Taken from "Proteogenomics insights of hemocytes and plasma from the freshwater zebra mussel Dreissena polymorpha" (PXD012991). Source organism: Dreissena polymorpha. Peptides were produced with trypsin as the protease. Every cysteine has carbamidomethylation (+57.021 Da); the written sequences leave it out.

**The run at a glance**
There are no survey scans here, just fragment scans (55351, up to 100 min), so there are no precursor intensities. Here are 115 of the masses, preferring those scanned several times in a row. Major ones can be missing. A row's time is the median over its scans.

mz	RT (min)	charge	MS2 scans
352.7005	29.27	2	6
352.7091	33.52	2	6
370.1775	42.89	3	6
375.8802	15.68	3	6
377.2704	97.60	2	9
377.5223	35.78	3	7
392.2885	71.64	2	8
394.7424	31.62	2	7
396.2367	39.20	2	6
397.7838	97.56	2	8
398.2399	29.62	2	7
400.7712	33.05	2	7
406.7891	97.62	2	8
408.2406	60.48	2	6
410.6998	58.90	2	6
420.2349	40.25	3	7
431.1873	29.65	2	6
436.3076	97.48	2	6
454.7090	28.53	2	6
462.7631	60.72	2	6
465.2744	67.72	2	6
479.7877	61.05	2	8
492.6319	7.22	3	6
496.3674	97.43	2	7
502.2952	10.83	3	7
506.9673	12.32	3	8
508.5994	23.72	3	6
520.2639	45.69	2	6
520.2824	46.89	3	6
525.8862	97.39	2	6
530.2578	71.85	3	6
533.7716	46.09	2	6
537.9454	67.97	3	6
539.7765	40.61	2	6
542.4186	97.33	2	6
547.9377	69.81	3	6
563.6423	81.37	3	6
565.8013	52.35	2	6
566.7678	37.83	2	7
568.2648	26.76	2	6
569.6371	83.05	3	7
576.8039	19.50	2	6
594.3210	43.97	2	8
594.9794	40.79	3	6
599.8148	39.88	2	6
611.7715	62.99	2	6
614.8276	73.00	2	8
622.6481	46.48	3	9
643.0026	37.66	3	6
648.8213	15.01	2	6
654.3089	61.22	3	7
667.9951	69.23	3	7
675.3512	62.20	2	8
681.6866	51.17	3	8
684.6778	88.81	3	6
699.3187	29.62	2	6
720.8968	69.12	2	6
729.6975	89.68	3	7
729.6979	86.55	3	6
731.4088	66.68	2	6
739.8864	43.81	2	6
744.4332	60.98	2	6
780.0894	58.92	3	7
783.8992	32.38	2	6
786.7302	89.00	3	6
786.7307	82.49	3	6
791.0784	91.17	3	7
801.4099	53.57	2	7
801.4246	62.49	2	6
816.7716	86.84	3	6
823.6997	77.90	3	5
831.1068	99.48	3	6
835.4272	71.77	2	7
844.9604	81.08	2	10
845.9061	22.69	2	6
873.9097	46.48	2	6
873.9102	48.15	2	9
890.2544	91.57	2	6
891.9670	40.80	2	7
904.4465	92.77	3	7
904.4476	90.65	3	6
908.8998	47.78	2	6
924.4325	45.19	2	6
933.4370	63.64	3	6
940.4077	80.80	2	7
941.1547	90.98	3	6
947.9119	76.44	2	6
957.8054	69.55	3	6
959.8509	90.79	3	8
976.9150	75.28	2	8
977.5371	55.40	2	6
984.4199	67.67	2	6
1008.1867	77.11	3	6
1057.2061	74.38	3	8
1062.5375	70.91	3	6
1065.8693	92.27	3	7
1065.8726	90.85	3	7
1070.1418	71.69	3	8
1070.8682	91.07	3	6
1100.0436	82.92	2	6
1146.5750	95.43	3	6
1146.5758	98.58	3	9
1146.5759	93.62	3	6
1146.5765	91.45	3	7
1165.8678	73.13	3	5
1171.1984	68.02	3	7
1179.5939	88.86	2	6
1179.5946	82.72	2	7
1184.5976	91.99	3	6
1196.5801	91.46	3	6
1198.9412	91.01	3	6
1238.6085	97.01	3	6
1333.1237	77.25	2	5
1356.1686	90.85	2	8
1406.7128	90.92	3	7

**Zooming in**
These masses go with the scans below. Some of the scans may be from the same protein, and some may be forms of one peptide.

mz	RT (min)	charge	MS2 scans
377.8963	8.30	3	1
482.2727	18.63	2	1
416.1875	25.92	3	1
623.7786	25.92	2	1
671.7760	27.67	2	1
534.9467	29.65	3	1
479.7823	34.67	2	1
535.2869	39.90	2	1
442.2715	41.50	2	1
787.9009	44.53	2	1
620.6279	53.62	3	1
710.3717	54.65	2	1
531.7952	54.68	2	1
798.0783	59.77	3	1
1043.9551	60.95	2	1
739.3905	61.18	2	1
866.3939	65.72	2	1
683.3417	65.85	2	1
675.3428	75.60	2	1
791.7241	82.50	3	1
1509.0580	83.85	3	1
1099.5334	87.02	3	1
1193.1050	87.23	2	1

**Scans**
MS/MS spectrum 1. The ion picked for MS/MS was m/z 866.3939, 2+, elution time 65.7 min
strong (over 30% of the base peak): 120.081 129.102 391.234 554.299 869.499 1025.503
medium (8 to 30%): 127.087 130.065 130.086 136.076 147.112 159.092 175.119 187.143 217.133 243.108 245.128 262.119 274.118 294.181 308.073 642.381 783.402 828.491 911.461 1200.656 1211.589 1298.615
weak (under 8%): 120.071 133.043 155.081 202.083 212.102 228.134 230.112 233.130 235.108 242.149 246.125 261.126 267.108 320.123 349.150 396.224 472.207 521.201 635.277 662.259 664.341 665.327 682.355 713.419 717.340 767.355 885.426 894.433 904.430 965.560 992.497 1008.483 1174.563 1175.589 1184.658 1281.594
Peptide candidates: {"GDFNSWNQTQYPFK": 0.99}
From: 1,4-alpha-glucan branching enzyme (DPMN_007684, A0A9D4MWM9)
Peak labels:
391.234  y3
120.081  Imm-F
1025.503  y8
554.299  y4
129.102  y1-H2O
159.092  Imm-W
147.112  y1
262.119  internal FN
783.402  y6
294.181  y2
245.128  internal PF
217.133  internal PF-CO
1211.589  y9
1298.615  y10
130.086  y1-NH3
911.461  y7
136.076  Imm-Y
274.118  internal SW
243.108  internal NQ
682.355  y5
894.433  y7-NH3
665.327  y5-NH3
349.150  internal FNS
230.112  internal QT
212.102  internal QT-H2O
246.125  internal SW-CO
202.083  internal NS
1008.483  y8-NH3
521.201  b5
1281.594  y10-NH3
320.123  b3

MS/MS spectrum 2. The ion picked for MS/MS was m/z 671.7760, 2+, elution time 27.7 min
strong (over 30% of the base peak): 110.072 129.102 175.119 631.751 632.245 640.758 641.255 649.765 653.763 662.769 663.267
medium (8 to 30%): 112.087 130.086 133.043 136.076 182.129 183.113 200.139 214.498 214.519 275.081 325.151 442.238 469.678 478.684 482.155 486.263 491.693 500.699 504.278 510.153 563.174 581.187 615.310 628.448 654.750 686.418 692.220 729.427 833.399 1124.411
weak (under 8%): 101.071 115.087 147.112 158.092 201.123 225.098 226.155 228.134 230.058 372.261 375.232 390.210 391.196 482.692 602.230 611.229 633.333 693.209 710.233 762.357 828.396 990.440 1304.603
Peptide candidates: unknown

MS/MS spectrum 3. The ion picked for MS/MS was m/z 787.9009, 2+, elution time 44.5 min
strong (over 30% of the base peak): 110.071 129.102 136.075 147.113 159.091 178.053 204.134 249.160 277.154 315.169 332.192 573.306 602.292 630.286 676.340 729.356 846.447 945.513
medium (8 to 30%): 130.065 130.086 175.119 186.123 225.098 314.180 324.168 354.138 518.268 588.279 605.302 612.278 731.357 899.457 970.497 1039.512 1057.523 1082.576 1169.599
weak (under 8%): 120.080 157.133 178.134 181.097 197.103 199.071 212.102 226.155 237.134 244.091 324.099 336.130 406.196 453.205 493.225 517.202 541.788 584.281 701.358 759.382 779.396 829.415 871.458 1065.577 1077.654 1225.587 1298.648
Peptide candidates: {"IYESHVGIASWQGK": 0.99}
From: 1,4-alpha-glucan branching enzyme (DPMN_007684, A0A9D4MWM9)
Peak labels:
846.447  y8
136.075  Imm-Y
129.102  y1-H2O
249.160  a2
110.071  Imm-H
945.513  y9
204.134  y2
676.340  y6
147.113  y1
630.286  b5
602.292  a5
332.192  y3
277.154  b2
159.091  Imm-W
315.169  y3-NH3
729.356  b6
605.302  y5
225.098  internal SH
899.457  b8
612.278  b5-H2O
518.268  y4
314.180  y3-H2O
970.497  b9
130.086  y1-NH3
1082.576  y10
1057.523  b10
354.138  internal ESH
1039.512  b10-H2O
588.279  y5-NH3
731.357  y13++
1169.599  y11
186.123  y2-H2O
324.168  internal SHV
829.415  y8-NH3
237.134  internal HV
453.205  internal ESHV
406.196  b3
541.788  y10++
701.358  a6
1298.648  y12
517.202  internal YESH
779.396  precursor-NH3++
197.103  internal SH-CO
336.130  internal ESH-H2O
493.225  b4
1225.587  b11-H2O

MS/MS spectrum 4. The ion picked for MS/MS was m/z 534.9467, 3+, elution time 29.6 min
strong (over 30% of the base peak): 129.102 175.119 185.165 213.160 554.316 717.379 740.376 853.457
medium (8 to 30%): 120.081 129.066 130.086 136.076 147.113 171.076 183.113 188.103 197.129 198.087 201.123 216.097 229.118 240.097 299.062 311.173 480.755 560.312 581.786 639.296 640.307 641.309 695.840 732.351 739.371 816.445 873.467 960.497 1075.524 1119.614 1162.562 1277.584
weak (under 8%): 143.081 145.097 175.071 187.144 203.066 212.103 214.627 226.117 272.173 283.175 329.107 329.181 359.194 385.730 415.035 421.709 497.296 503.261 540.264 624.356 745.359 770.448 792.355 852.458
Peptide candidates: {"IVLDSDSGVYGGHKR": 0.99}
From: 1,4-alpha-glucan branching enzyme (DPMN_007684, A0A9D4MWM9)
Peak labels:
185.165  a2
717.379  y6
175.119  y1
554.316  y5
213.160  b2
873.467  y8
960.497  y9
695.840  y13++
136.076  Imm-Y
480.755  y9++
581.786  y11++
229.118  internal LD
201.123  internal LD-CO
1162.562  y11
816.445  y7
639.296  y12++
1075.524  y10
1277.584  y12
203.066  internal DS
497.296  y4
175.071  internal DS-CO
359.194  y6++

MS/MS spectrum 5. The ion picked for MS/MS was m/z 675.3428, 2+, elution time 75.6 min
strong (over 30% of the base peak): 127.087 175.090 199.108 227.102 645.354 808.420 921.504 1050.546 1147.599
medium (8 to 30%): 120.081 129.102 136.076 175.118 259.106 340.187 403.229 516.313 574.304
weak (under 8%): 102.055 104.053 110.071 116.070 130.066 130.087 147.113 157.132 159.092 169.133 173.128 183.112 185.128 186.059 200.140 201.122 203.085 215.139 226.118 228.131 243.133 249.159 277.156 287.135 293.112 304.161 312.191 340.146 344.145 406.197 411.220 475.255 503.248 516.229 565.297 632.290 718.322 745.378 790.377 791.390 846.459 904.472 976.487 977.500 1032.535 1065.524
Peptide candidates: {"AMPELYELVER": 0.99}
From: alpha-L-fucosidase (DPMN_150076, A0A9D4J5Y6)
Peak labels:
227.102  internal PE
921.504  y7
808.420  y6
1147.599  y9
199.108  internal PE-CO
1050.546  y8
175.090  a2
645.354  y5
574.304  y9++
340.187  internal PEL
516.313  y4
175.118  y1
403.229  y3
136.076  Imm-Y
203.085  b2
1032.535  y8-H2O
304.161  y2
565.297  y9-H2O++
104.053  Imm-M
406.197  internal ELY
745.378  internal PELYEL
503.248  internal PELY
632.290  internal PELYE
215.139  internal EL-CO
287.135  y2-NH3
904.472  y7-NH3
791.390  y6-NH3
102.055  Imm-E
243.133  internal EL
249.159  internal LY-CO
293.112  internal YE
277.156  internal LY

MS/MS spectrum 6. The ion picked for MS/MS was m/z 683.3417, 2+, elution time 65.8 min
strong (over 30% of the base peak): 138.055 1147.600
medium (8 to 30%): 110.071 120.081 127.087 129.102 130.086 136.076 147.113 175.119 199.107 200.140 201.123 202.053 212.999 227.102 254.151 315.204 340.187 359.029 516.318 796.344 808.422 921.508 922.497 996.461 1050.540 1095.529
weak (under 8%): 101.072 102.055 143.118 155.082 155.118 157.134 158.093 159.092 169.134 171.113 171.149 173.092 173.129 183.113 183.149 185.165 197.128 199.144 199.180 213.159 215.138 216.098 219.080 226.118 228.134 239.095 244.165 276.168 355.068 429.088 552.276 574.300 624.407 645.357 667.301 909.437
Relative to scan 5, this peptide measures about 16.00 Da heavier. The peaks in common include that scan's y1, y4, y5, y6, y7, y8, y9 and y9++. Moved by the same mass: scan 5's b2 to 219.080.
Peptide candidates: {"AM[Oxidation]PELYELVER": 0.99}
From: alpha-L-fucosidase (DPMN_150076, A0A9D4J5Y6)
Peak labels:
1147.600  y9
136.076  Imm-Y
175.119  y1
921.508  y7
808.422  y6
340.187  internal PEL
516.318  y4
1050.540  y8
155.082  b2-CH4SO
219.080  b2
645.357  y5
574.300  y9++
102.055  Imm-E
158.093  y1-NH3

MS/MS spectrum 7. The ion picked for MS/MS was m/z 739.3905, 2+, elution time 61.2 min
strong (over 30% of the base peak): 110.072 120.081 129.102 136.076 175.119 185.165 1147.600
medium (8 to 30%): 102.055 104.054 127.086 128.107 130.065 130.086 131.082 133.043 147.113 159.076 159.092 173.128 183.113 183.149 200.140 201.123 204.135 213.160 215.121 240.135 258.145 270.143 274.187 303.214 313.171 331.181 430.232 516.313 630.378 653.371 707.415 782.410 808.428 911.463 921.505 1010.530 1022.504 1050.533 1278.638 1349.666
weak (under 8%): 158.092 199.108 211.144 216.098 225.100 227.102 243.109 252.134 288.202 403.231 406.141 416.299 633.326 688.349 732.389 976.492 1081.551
Against scan 5, the neutral mass is about 128.10 Da heavier. Shared peaks include scan 5's y1, y3, y4, y6, y7 and y9. Shifted by that mass: scan 5's b2 to 331.181 (b3 here).
Peptide candidates: {"KAMPELYELVER": 0.99}
From: alpha-L-fucosidase (DPMN_150076, A0A9D4J5Y6)
Peak labels:
1147.600  y9
175.119  y1
136.076  Imm-Y
104.054  Imm-M
1349.666  y11
808.428  y6
921.505  y7
313.171  b3-H2O
1278.638  y10
200.140  b2
183.113  b2-NH3
331.181  b3
516.313  y4
102.055  Imm-E
158.092  y1-NH3
403.231  y3

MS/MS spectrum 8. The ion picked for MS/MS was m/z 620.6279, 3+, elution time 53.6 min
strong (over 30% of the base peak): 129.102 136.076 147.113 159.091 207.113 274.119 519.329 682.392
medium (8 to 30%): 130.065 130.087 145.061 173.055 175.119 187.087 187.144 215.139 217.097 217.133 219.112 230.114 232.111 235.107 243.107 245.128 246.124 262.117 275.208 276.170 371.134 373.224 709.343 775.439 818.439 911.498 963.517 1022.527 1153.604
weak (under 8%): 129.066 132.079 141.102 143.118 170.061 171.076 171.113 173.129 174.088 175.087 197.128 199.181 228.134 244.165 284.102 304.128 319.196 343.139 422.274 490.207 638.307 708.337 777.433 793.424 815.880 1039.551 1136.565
Relative to scan 1, this peptide measures about 128.09 Da heavier. The peaks in common include that scan's y1. Moved by the same mass: scan 1's y2 to 422.274 (y3 here), y3 to 519.329 (y4 here), y4 to 682.392 (y5 here), y6 to 911.498 (y7 here), y7 to 1039.551 (y8 here).
Peptide candidates: {"GDFNSWNQTQYPFKK": 0.99}
From: 1,4-alpha-glucan branching enzyme (DPMN_007684, A0A9D4MWM9)
Peak labels:
129.102  y1-H2O
519.329  y4
136.076  Imm-Y
159.091  Imm-W
147.113  y1
682.392  y5
911.498  y7
373.224  internal PFK
275.208  y2
1153.604  y9
130.087  y1-NH3
145.061  a2
1022.527  y8-NH3
173.055  b2
1039.551  y8
793.424  y6-NH3
1136.565  y9-NH3
422.274  y3

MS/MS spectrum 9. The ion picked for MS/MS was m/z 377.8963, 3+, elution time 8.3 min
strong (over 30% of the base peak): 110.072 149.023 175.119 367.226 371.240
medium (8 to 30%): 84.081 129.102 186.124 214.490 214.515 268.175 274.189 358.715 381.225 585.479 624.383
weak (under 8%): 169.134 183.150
Peptide candidates: {"KRPIEHPVR": 0.98}
From: Transmembrane 9 superfamily member (DPMN_138127, A0A9D4JH00)
Peak labels:
371.240  y3
110.072  Imm-H
175.119  y1
84.081  Imm-K-NH3
268.175  b2-NH3
186.124  y3++
624.383  b5
381.225  b6++
274.189  y2

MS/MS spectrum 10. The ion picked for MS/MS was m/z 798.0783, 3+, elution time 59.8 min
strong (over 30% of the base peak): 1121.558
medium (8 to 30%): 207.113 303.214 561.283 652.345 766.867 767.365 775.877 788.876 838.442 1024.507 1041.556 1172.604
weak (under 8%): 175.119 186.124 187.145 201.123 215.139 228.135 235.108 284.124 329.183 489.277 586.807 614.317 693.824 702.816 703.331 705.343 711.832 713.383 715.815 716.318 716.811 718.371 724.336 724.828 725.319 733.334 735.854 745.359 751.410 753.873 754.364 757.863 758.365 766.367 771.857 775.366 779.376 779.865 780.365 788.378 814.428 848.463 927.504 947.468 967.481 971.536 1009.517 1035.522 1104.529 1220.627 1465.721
Peptide candidates: {"GKEDALVTLNMVPGESVYGEKR": 0.99}
From: rRNA 2'-O-methyltransferase fibrillarin (DPMN_058230, A0A9D4HF98)
Peak labels:
1121.558  y10
561.283  y10++
838.442  y7
1041.556  b10
1172.604  b11
652.345  y5
1024.507  y9
303.214  y2
713.383  b7
187.145  internal TL-CO
215.139  internal TL
284.124  internal PGE
175.119  y1
614.317  b6
489.277  y4
814.428  b8
329.183  internal TLN
751.410  y6
186.124  b2
1220.627  y11
1104.529  y10-NH3
201.123  internal VT
586.807  b11++
967.481  y8
1465.721  y13
228.135  internal LN

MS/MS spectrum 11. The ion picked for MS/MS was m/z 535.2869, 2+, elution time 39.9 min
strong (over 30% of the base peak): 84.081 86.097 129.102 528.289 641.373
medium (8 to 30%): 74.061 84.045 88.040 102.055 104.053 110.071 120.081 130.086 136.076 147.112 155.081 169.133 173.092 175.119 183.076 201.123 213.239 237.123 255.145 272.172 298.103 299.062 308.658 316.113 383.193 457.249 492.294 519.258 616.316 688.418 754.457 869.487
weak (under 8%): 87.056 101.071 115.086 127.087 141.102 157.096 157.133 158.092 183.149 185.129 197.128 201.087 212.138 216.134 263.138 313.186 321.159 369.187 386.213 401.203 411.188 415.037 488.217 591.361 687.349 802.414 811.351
Peptide candidates: {"EADILAANPR": 0.99}
From: Glutathione S-transferase (DPMN_129745, A0A9D4H3T1)
Peak labels:
86.097  Imm-L/I
528.289  y5
641.373  y6
175.119  y1
298.103  b3-H2O
457.249  y4
255.145  y2-NH3
183.076  b2-H2O
102.055  a1
84.045  Imm-E-H2O
316.113  b3
173.092  a2
869.487  y8
754.457  y7
272.172  y2
88.040  Imm-D
87.056  Imm-N
201.087  b2
386.213  y3
185.129  internal LA
411.188  b4-H2O
157.133  internal LA-CO
369.187  y3-NH3
158.092  y1-NH3

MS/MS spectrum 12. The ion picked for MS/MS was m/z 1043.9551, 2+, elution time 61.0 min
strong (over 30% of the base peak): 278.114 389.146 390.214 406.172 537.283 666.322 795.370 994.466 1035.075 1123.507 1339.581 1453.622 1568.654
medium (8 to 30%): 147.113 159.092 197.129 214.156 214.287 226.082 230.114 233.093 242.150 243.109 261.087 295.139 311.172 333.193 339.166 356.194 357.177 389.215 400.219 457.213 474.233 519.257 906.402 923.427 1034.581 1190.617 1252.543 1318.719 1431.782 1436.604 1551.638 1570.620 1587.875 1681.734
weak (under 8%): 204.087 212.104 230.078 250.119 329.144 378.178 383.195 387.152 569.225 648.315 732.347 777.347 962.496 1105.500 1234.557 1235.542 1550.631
Peptide candidates: {"YNQIDNSEEAQEEFGWK": 0.99}
From: Transmembrane 9 superfamily member (DPMN_138127, A0A9D4JH00)
Peak labels:
406.172  b3
278.114  b2
1568.654  y13
537.283  y4
390.214  y3
994.466  y8
795.370  y6
1123.507  y9
666.322  y5
1339.581  y11
1453.622  y12
389.146  b3-NH3
1252.543  y10
243.109  internal NQ
1681.734  y14
214.156  internal QI-CO
147.113  y1
333.193  y2
923.427  y7
261.087  b2-NH3
159.092  Imm-W
1551.638  y13-NH3
906.402  y7-NH3
519.257  b4
356.194  internal NQI
242.150  internal QI
357.177  internal QID
1436.604  y12-NH3
387.152  internal QEE
648.315  y5-H2O
378.178  a3
329.144  internal EAQ
1550.631  b13
250.119  a2
230.078  internal DN
1105.500  y9-H2O

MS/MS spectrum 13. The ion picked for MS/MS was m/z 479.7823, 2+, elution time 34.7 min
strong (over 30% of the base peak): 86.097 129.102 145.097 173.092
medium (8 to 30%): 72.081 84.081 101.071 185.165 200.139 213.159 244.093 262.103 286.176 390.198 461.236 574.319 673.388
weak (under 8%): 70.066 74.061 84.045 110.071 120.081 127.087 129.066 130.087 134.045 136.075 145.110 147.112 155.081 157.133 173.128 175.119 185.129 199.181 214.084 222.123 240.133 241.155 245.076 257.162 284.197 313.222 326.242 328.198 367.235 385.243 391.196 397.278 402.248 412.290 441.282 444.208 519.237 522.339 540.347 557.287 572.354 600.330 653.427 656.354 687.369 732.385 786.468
Peptide candidates: {"TAIVLAKQD": 0.99}
From: 1,4-alpha-glucan branching enzyme (DPMN_007684, A0A9D4MWM9)
Peak labels:
86.097  Imm-L/I
173.092  b2
145.097  a2
200.139  internal AK
185.165  internal IV-CO
286.176  b3
390.198  y3
213.159  internal IV
574.319  y5
461.236  y4
262.103  y2
673.388  y6
244.093  y2-H2O
84.081  Imm-K-NH3
101.071  Imm-Q
72.081  Imm-V
74.061  a1
441.282  internal LAKQ
157.133  internal AI-CO
245.076  y2-NH3
84.045  Imm-Q-NH3
313.222  internal LAK
284.197  internal AIV
326.242  internal IVL
385.243  b4
397.278  internal AIVL
412.290  internal VLAK
185.129  internal AI
328.198  internal AKQ
557.287  y5-NH3
134.045  y1
786.468  y7
444.208  y4-NH3
656.354  y6-NH3
155.081  b2-H2O
257.162  internal KQ
367.235  b4-H2O

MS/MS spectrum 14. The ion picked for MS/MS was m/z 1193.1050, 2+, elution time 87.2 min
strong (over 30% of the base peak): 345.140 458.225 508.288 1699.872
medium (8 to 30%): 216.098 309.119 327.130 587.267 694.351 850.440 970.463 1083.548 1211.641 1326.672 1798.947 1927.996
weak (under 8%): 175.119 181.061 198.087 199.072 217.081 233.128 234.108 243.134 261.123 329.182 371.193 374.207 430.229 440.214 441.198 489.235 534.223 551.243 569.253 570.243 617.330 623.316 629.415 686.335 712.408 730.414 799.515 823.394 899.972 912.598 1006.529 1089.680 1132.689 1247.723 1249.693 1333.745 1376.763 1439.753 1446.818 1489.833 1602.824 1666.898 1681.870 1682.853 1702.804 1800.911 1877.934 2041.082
Peptide candidates: {"[Acetyl]-SSQIEVPYIDKLFEADGYLR": 0.99}
From: 1,4-alpha-glucan branching enzyme (DPMN_007684, A0A9D4MWM9)
Peak labels:
1699.872  y14
458.225  b4
345.140  b3
508.288  y4
587.267  b5
327.130  b3-H2O
216.098  internal SQ
1211.641  y10
850.440  y14++
970.463  y8
1326.672  y11
1083.548  y9
1798.947  y15
1927.996  y16
694.351  y6
198.087  internal SQ-H2O
430.229  a4
261.123  internal PY
1439.753  y12
823.394  y7
199.072  b2-H2O
441.198  b4-NH3
1682.853  y14-NH3
1602.824  y13
243.134  internal IE
175.119  y1
489.235  internal EVPY
899.972  y15++
617.330  internal PYIDK
440.214  b4-H2O
730.414  internal PYIDKL
686.335  b6
569.253  b5-H2O
371.193  internal QIE
623.316  y5
233.128  internal PY-CO
1681.870  y14-H2O
329.182  internal SQI
374.207  internal PYI
570.243  b5-NH3
217.081  b2
2041.082  y17
1877.934  b16

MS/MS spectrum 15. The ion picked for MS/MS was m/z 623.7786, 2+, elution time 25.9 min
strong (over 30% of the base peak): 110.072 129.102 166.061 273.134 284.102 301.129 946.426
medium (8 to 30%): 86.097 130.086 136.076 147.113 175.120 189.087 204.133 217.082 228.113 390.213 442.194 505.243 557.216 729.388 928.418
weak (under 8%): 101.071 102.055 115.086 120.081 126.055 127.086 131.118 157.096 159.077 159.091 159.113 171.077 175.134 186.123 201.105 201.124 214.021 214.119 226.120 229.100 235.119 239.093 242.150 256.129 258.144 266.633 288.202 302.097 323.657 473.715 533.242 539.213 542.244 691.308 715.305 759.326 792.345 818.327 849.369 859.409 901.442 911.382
Peptide candidates: {"YHPGTGEDWGK": 0.99}
From: Transmembrane 9 superfamily member (DPMN_138127, A0A9D4JH00)
Peak labels:
301.129  b2
946.426  y9
129.102  y1-H2O
110.072  Imm-H
273.134  a2
557.216  internal PGTGED
390.213  y3
130.086  y1-NH3
136.076  Imm-Y
147.113  y1
442.194  internal PGTGE
204.133  y2
505.243  y4
928.418  y9-H2O
849.369  y8
102.055  Imm-E
792.345  y7
256.129  internal PGT
542.244  y10++
302.097  internal GED
159.091  Imm-W
691.308  y6
159.077  internal GT
473.715  y9++
533.242  y10-H2O++
235.119  internal HP
186.123  y2-H2O

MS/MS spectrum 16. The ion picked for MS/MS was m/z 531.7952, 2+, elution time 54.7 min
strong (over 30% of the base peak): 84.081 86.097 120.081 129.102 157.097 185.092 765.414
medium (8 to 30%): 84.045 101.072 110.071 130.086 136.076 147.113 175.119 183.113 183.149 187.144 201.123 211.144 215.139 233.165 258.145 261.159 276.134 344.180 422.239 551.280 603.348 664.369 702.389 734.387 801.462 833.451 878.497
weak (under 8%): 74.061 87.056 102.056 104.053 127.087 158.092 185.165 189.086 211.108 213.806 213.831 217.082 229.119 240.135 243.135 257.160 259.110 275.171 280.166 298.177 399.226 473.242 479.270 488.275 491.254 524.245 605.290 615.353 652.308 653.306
Peptide candidates: {"SPITLEFQK": 0.99}
From: Transmembrane 9 superfamily member (DPMN_138127, A0A9D4JH00)
Peak labels:
86.097  Imm-L/I
765.414  y6
157.097  a2
120.081  Imm-F
129.102  y1-H2O
185.092  b2
84.081  Imm-K-NH3
183.149  internal PI-CO
878.497  y7
422.239  y3
664.369  y5
147.113  y1
215.139  internal IT
187.144  internal IT-CO
258.145  y2-NH3
344.180  internal TLE
84.045  Imm-E-H2O
551.280  y4
130.086  y1-NH3
101.072  Imm-Q
276.134  internal FQ
211.144  internal PI
275.171  y2
74.061  Imm-T
257.160  y2-H2O
298.177  b3
243.135  internal LE
280.166  b3-H2O
102.056  Imm-E
488.275  y8++
479.270  y8-H2O++
399.226  b4

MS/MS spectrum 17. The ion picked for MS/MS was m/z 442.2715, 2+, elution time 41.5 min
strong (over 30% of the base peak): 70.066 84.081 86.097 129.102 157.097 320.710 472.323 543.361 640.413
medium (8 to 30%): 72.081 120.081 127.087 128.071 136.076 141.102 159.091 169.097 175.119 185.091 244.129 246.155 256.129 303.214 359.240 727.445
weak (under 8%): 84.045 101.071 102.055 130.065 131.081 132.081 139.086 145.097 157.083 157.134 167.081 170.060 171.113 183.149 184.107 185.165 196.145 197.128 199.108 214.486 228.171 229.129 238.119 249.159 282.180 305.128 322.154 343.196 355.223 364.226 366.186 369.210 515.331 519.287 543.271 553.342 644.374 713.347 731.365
Peptide candidates: {"GVSPALIAR": 0.99}
From: Uncharacterized protein (DPMN_021268, A0A9D4NNH3)
Peak labels:
129.102  a2
157.097  b2
543.361  y5
640.413  y6
70.066  Imm-P
320.710  y6++
472.323  y4
86.097  Imm-L/I
727.445  y7
72.081  Imm-V
175.119  y1
359.240  y3
169.097  internal PA
141.102  internal PA-CO
185.091  internal SP
256.129  internal SPA
244.129  b3
246.155  y2
282.180  internal PAL
364.226  y7++
139.086  b2-H2O
369.210  internal SPAL
229.129  y2-NH3
238.119  internal SPA-H2O
167.081  internal SP-H2O
355.223  y7-H2O++

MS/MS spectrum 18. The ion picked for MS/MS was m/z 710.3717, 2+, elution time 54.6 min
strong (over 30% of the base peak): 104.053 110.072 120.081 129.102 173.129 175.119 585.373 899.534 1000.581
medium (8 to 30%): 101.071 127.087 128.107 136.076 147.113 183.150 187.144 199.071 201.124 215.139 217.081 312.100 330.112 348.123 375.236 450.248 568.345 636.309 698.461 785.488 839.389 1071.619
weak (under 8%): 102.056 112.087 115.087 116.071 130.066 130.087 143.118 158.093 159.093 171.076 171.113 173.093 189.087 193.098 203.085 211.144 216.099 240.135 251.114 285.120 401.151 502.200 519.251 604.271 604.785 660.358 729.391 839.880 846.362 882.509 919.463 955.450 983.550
Peptide candidates: unidentified

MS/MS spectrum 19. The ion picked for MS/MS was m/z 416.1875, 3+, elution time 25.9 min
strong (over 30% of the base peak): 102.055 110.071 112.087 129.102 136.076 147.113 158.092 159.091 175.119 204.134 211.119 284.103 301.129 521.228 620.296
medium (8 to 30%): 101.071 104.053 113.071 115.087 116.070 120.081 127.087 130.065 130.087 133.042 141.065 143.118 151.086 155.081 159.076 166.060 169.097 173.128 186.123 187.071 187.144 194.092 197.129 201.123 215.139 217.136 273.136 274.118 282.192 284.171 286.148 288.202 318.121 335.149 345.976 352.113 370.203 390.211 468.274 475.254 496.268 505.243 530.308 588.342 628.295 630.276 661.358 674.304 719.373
The same neutral mass as scan 15, in a different charge state and at about the same time. Recurring here: scan 15's b2, y1, y2, y3 and y4.
Peptide candidates: {"YHPGTGEDWGK": 0.99}
From: Transmembrane 9 superfamily member (DPMN_138127, A0A9D4JH00)
Peak labels:
301.129  b2
129.102  y1-H2O
159.091  Imm-W
204.134  y2
110.071  Imm-H
136.076  Imm-Y
147.113  y1
102.055  Imm-E
390.211  y3
505.243  y4
130.087  y1-NH3
273.136  a2
186.123  y2-H2O

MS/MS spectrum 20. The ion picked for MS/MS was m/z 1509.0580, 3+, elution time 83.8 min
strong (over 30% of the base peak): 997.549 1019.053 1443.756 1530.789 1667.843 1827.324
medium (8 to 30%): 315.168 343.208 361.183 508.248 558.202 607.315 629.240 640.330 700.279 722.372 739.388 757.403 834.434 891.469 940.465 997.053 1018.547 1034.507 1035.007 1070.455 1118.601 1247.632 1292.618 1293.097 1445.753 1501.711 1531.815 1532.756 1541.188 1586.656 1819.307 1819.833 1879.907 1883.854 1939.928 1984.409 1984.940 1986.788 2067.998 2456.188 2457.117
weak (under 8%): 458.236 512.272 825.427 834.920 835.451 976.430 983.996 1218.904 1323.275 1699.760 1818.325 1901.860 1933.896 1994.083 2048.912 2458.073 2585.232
Peptide candidates: {"LNSLETVIPFEYDRFDLCQDTSPDHSPVENLGQVVFGER with an M+2 precursor": 0.80, "LNSLETVIPFEYDRFDLCQ[Deamidated]DTSPDHSPVENLGQVVFGER with an M+1 precursor": 0.10}
The extra dalton could be deamidation or an isotope peak.
From: Transmembrane 9 superfamily member (DPMN_138127, A0A9D4JH00)
Peak labels (first sequence):
1443.756  y13
1667.843  y15
1530.789  y14
1827.324  y31++
1118.601  y10
739.388  b7-H2O
315.168  b3
1035.007  y19++ isotope
508.248  y4
891.469  y8
1883.854  y32++
2067.998  y19
834.434  y7
722.372  y13++
1501.711  y26++
940.465  y17++
1292.618  y23++
1034.507  y19++
640.330  b6-H2O
607.315  y5
1939.928  b16
1879.907  y17
1247.632  y11
2456.188  b20
757.403  b7
361.183  y3
1818.325  y31-H2O++
825.427  y15-H2O++
983.996  y18++

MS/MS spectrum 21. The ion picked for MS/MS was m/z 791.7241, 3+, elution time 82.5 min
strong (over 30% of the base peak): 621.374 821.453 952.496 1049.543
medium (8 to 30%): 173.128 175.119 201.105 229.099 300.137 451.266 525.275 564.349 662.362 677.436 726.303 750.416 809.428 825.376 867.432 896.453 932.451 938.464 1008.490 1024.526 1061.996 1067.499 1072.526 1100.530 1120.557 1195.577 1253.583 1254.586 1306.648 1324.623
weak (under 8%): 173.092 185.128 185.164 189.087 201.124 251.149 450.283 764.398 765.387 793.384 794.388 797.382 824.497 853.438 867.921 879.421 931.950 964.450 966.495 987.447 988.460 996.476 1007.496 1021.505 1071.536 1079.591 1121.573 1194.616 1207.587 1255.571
Peptide candidates: {"TSDN[Deamidated]GIHVLEWAPMAEGIYLR": 0.90}
From: 1,4-alpha-glucan branching enzyme (DPMN_007684, A0A9D4MWM9)
Peak labels:
1049.543  y9
821.453  y7
621.374  y5
952.496  y8
750.416  y6
175.119  y1
1067.499  b10
201.105  internal PM-CO
525.275  y9++
451.266  y3
1324.623  b12
825.376  b8
229.099  internal PM
726.303  b7
1254.586  b11 isotope
564.349  y4
1253.583  b11
300.137  internal APM
938.464  b9
1306.648  y11
251.149  internal IH
189.087  b2
797.382  a8

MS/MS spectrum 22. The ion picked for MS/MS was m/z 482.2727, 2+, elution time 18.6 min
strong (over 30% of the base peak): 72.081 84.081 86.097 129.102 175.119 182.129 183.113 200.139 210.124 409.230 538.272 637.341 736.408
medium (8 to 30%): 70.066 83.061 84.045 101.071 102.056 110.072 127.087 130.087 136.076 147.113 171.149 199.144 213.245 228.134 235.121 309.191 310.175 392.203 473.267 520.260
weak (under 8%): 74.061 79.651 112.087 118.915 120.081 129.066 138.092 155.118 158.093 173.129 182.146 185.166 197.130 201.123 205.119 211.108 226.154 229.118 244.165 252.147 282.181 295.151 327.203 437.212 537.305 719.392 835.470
Peptide candidates: {"QVVVEPHR": 0.99}
From: rRNA 2'-O-methyltransferase fibrillarin (DPMN_058230, A0A9D4HF98)
Peak labels:
409.230  y3
72.081  Imm-V
736.408  y6
175.119  y1
637.341  y5
200.139  a2
210.124  b2-H2O
538.272  y4
110.072  Imm-H
70.066  Imm-P
310.175  b3-NH3
392.203  y3-NH3
473.267  precursor-H2O++
309.191  b3-H2O
101.071  a1
228.134  b2
84.045  Imm-E-H2O
171.149  internal VV-CO
520.260  y4-H2O
199.144  internal VV
102.056  Imm-E
235.121  internal PH
201.123  internal VE-CO
229.118  internal VE
295.151  y2-NH3
537.305  b5-H2O
112.087  Imm-R-NH3
327.203  b3
158.093  y1-NH3
211.108  b2-NH3

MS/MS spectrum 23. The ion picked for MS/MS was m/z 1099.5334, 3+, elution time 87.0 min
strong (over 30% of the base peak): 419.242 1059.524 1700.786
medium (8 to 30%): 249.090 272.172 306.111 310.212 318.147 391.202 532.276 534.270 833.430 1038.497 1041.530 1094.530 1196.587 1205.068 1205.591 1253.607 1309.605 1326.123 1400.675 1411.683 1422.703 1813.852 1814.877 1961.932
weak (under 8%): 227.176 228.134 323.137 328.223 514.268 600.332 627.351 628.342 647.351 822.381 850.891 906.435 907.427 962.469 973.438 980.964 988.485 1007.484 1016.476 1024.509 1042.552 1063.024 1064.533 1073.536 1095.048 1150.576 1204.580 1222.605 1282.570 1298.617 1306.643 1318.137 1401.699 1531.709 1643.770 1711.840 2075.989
Peptide candidates: {"LITM[Oxidation]GLGGEGYLNFIGNEFGHPEWLDFPR with an M+1 precursor": 0.80, "something unlisted": 0.20}
From: 1,4-alpha-glucan branching enzyme (DPMN_007684, A0A9D4MWM9), if the peptide is right
Peak labels:
1059.524  y8
419.242  y3
1700.786  y14
306.111  internal TM[Oxidation]G
1253.607  y10
833.430  y6
1400.675  y11
249.090  internal TM[Oxidation]
1813.852  y15
1196.587  y9
272.172  y2
1326.123  y23++
532.276  b5
534.270  y4
318.147  internal M[Oxidation]GL
1094.530  y18++
310.212  b3-H2O
1041.530  y8-H2O
647.351  y5
227.176  b2
822.381  y13++
1643.770  y13
850.891  y14++
514.268  b5-H2O
328.223  b3
907.427  y15++
1204.580  y20++
228.134  internal LN
962.469  y7
627.351  b6-H2O
980.964  y16++

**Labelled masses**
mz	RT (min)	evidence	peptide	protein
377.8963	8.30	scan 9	KRPIEHPVR	Transmembrane 9 superfamily member (A0A9D4JH00)
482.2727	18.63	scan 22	QVVVEPHR	rRNA 2'-O-methyltransferase fibrillarin (A0A9D4HF98)
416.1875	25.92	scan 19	YHPGTGEDWGK	Transmembrane 9 superfamily member (A0A9D4JH00)
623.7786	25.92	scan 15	YHPGTGEDWGK	Transmembrane 9 superfamily member (A0A9D4JH00)
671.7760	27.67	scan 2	unassigned	-
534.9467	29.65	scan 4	IVLDSDSGVYGGHKR	1,4-alpha-glucan branching enzyme (A0A9D4MWM9)
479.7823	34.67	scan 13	TAIVLAKQD	1,4-alpha-glucan branching enzyme (A0A9D4MWM9)
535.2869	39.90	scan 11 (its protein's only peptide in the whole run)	EADILAANPR	Glutathione S-transferase (A0A9D4H3T1) (rests on one peptide)
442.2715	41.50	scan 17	GVSPALIAR	Uncharacterized protein (A0A9D4NNH3)
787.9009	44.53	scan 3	IYESHVGIASWQGK	1,4-alpha-glucan branching enzyme (A0A9D4MWM9)
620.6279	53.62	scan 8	GDFNSWNQTQYPFKK	1,4-alpha-glucan branching enzyme (A0A9D4MWM9)
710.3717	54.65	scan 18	unassigned	-
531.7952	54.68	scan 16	SPITLEFQK	Transmembrane 9 superfamily member (A0A9D4JH00)
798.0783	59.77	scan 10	GKEDALVTLNMVPGESVYGEKR	rRNA 2'-O-methyltransferase fibrillarin (A0A9D4HF98)
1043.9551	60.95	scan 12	YNQIDNSEEAQEEFGWK	Transmembrane 9 superfamily member (A0A9D4JH00)
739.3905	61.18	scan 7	KAMPELYELVER	alpha-L-fucosidase (A0A9D4J5Y6)
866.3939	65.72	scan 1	GDFNSWNQTQYPFK	1,4-alpha-glucan branching enzyme (A0A9D4MWM9)
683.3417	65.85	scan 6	AM[Oxidation]PELYELVER	alpha-L-fucosidase (A0A9D4J5Y6)
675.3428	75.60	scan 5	AMPELYELVER	alpha-L-fucosidase (A0A9D4J5Y6)
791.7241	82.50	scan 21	TSDN[Deamidated]GIHVLEWAPMAEGIYLR	1,4-alpha-glucan branching enzyme (A0A9D4MWM9)
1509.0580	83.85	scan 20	LNSLETVIPFEYDRFDLCQDTSPDHSPVENLGQVVFGER with an M+2 precursor (uncertain)	Transmembrane 9 superfamily member (A0A9D4JH00)
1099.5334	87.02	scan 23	LITM[Oxidation]GLGGEGYLNFIGNEFGHPEWLDFPR with an M+1 precursor (uncertain)	1,4-alpha-glucan branching enzyme (A0A9D4MWM9), if the peptide is right
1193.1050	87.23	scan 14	[Acetyl]-SSQIEVPYIDKLFEADGYLR	1,4-alpha-glucan branching enzyme (A0A9D4MWM9)

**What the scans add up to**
- Scans 1, 3, 4, 8, 13, 14 and 21: 7 peptides of 1,4-alpha-glucan branching enzyme (DPMN_007684, A0A9D4MWM9). These scans cover residues 2-21, 63-98, 181-194, 637-651 and 680-688 of its 688 residues. Scan 23 may belong here too.
- Scans 5, 6 and 7: 2 peptides of alpha-L-fucosidase (DPMN_150076, A0A9D4J5Y6). These scans cover residues 181-192 of its 454 residues.
- Scans 9, 12, 15, 16, 19 and 20: 5 peptides of Transmembrane 9 superfamily member (DPMN_138127, A0A9D4JH00). These scans cover residues 48-86, 90-98, 200-210, 324-340 and 486-494 of its 654 residues.
- Scans 10 and 22: 2 peptides of rRNA 2'-O-methyltransferase fibrillarin (DPMN_058230, A0A9D4HF98). These scans cover residues 112-119 and 128-149 of its 346 residues.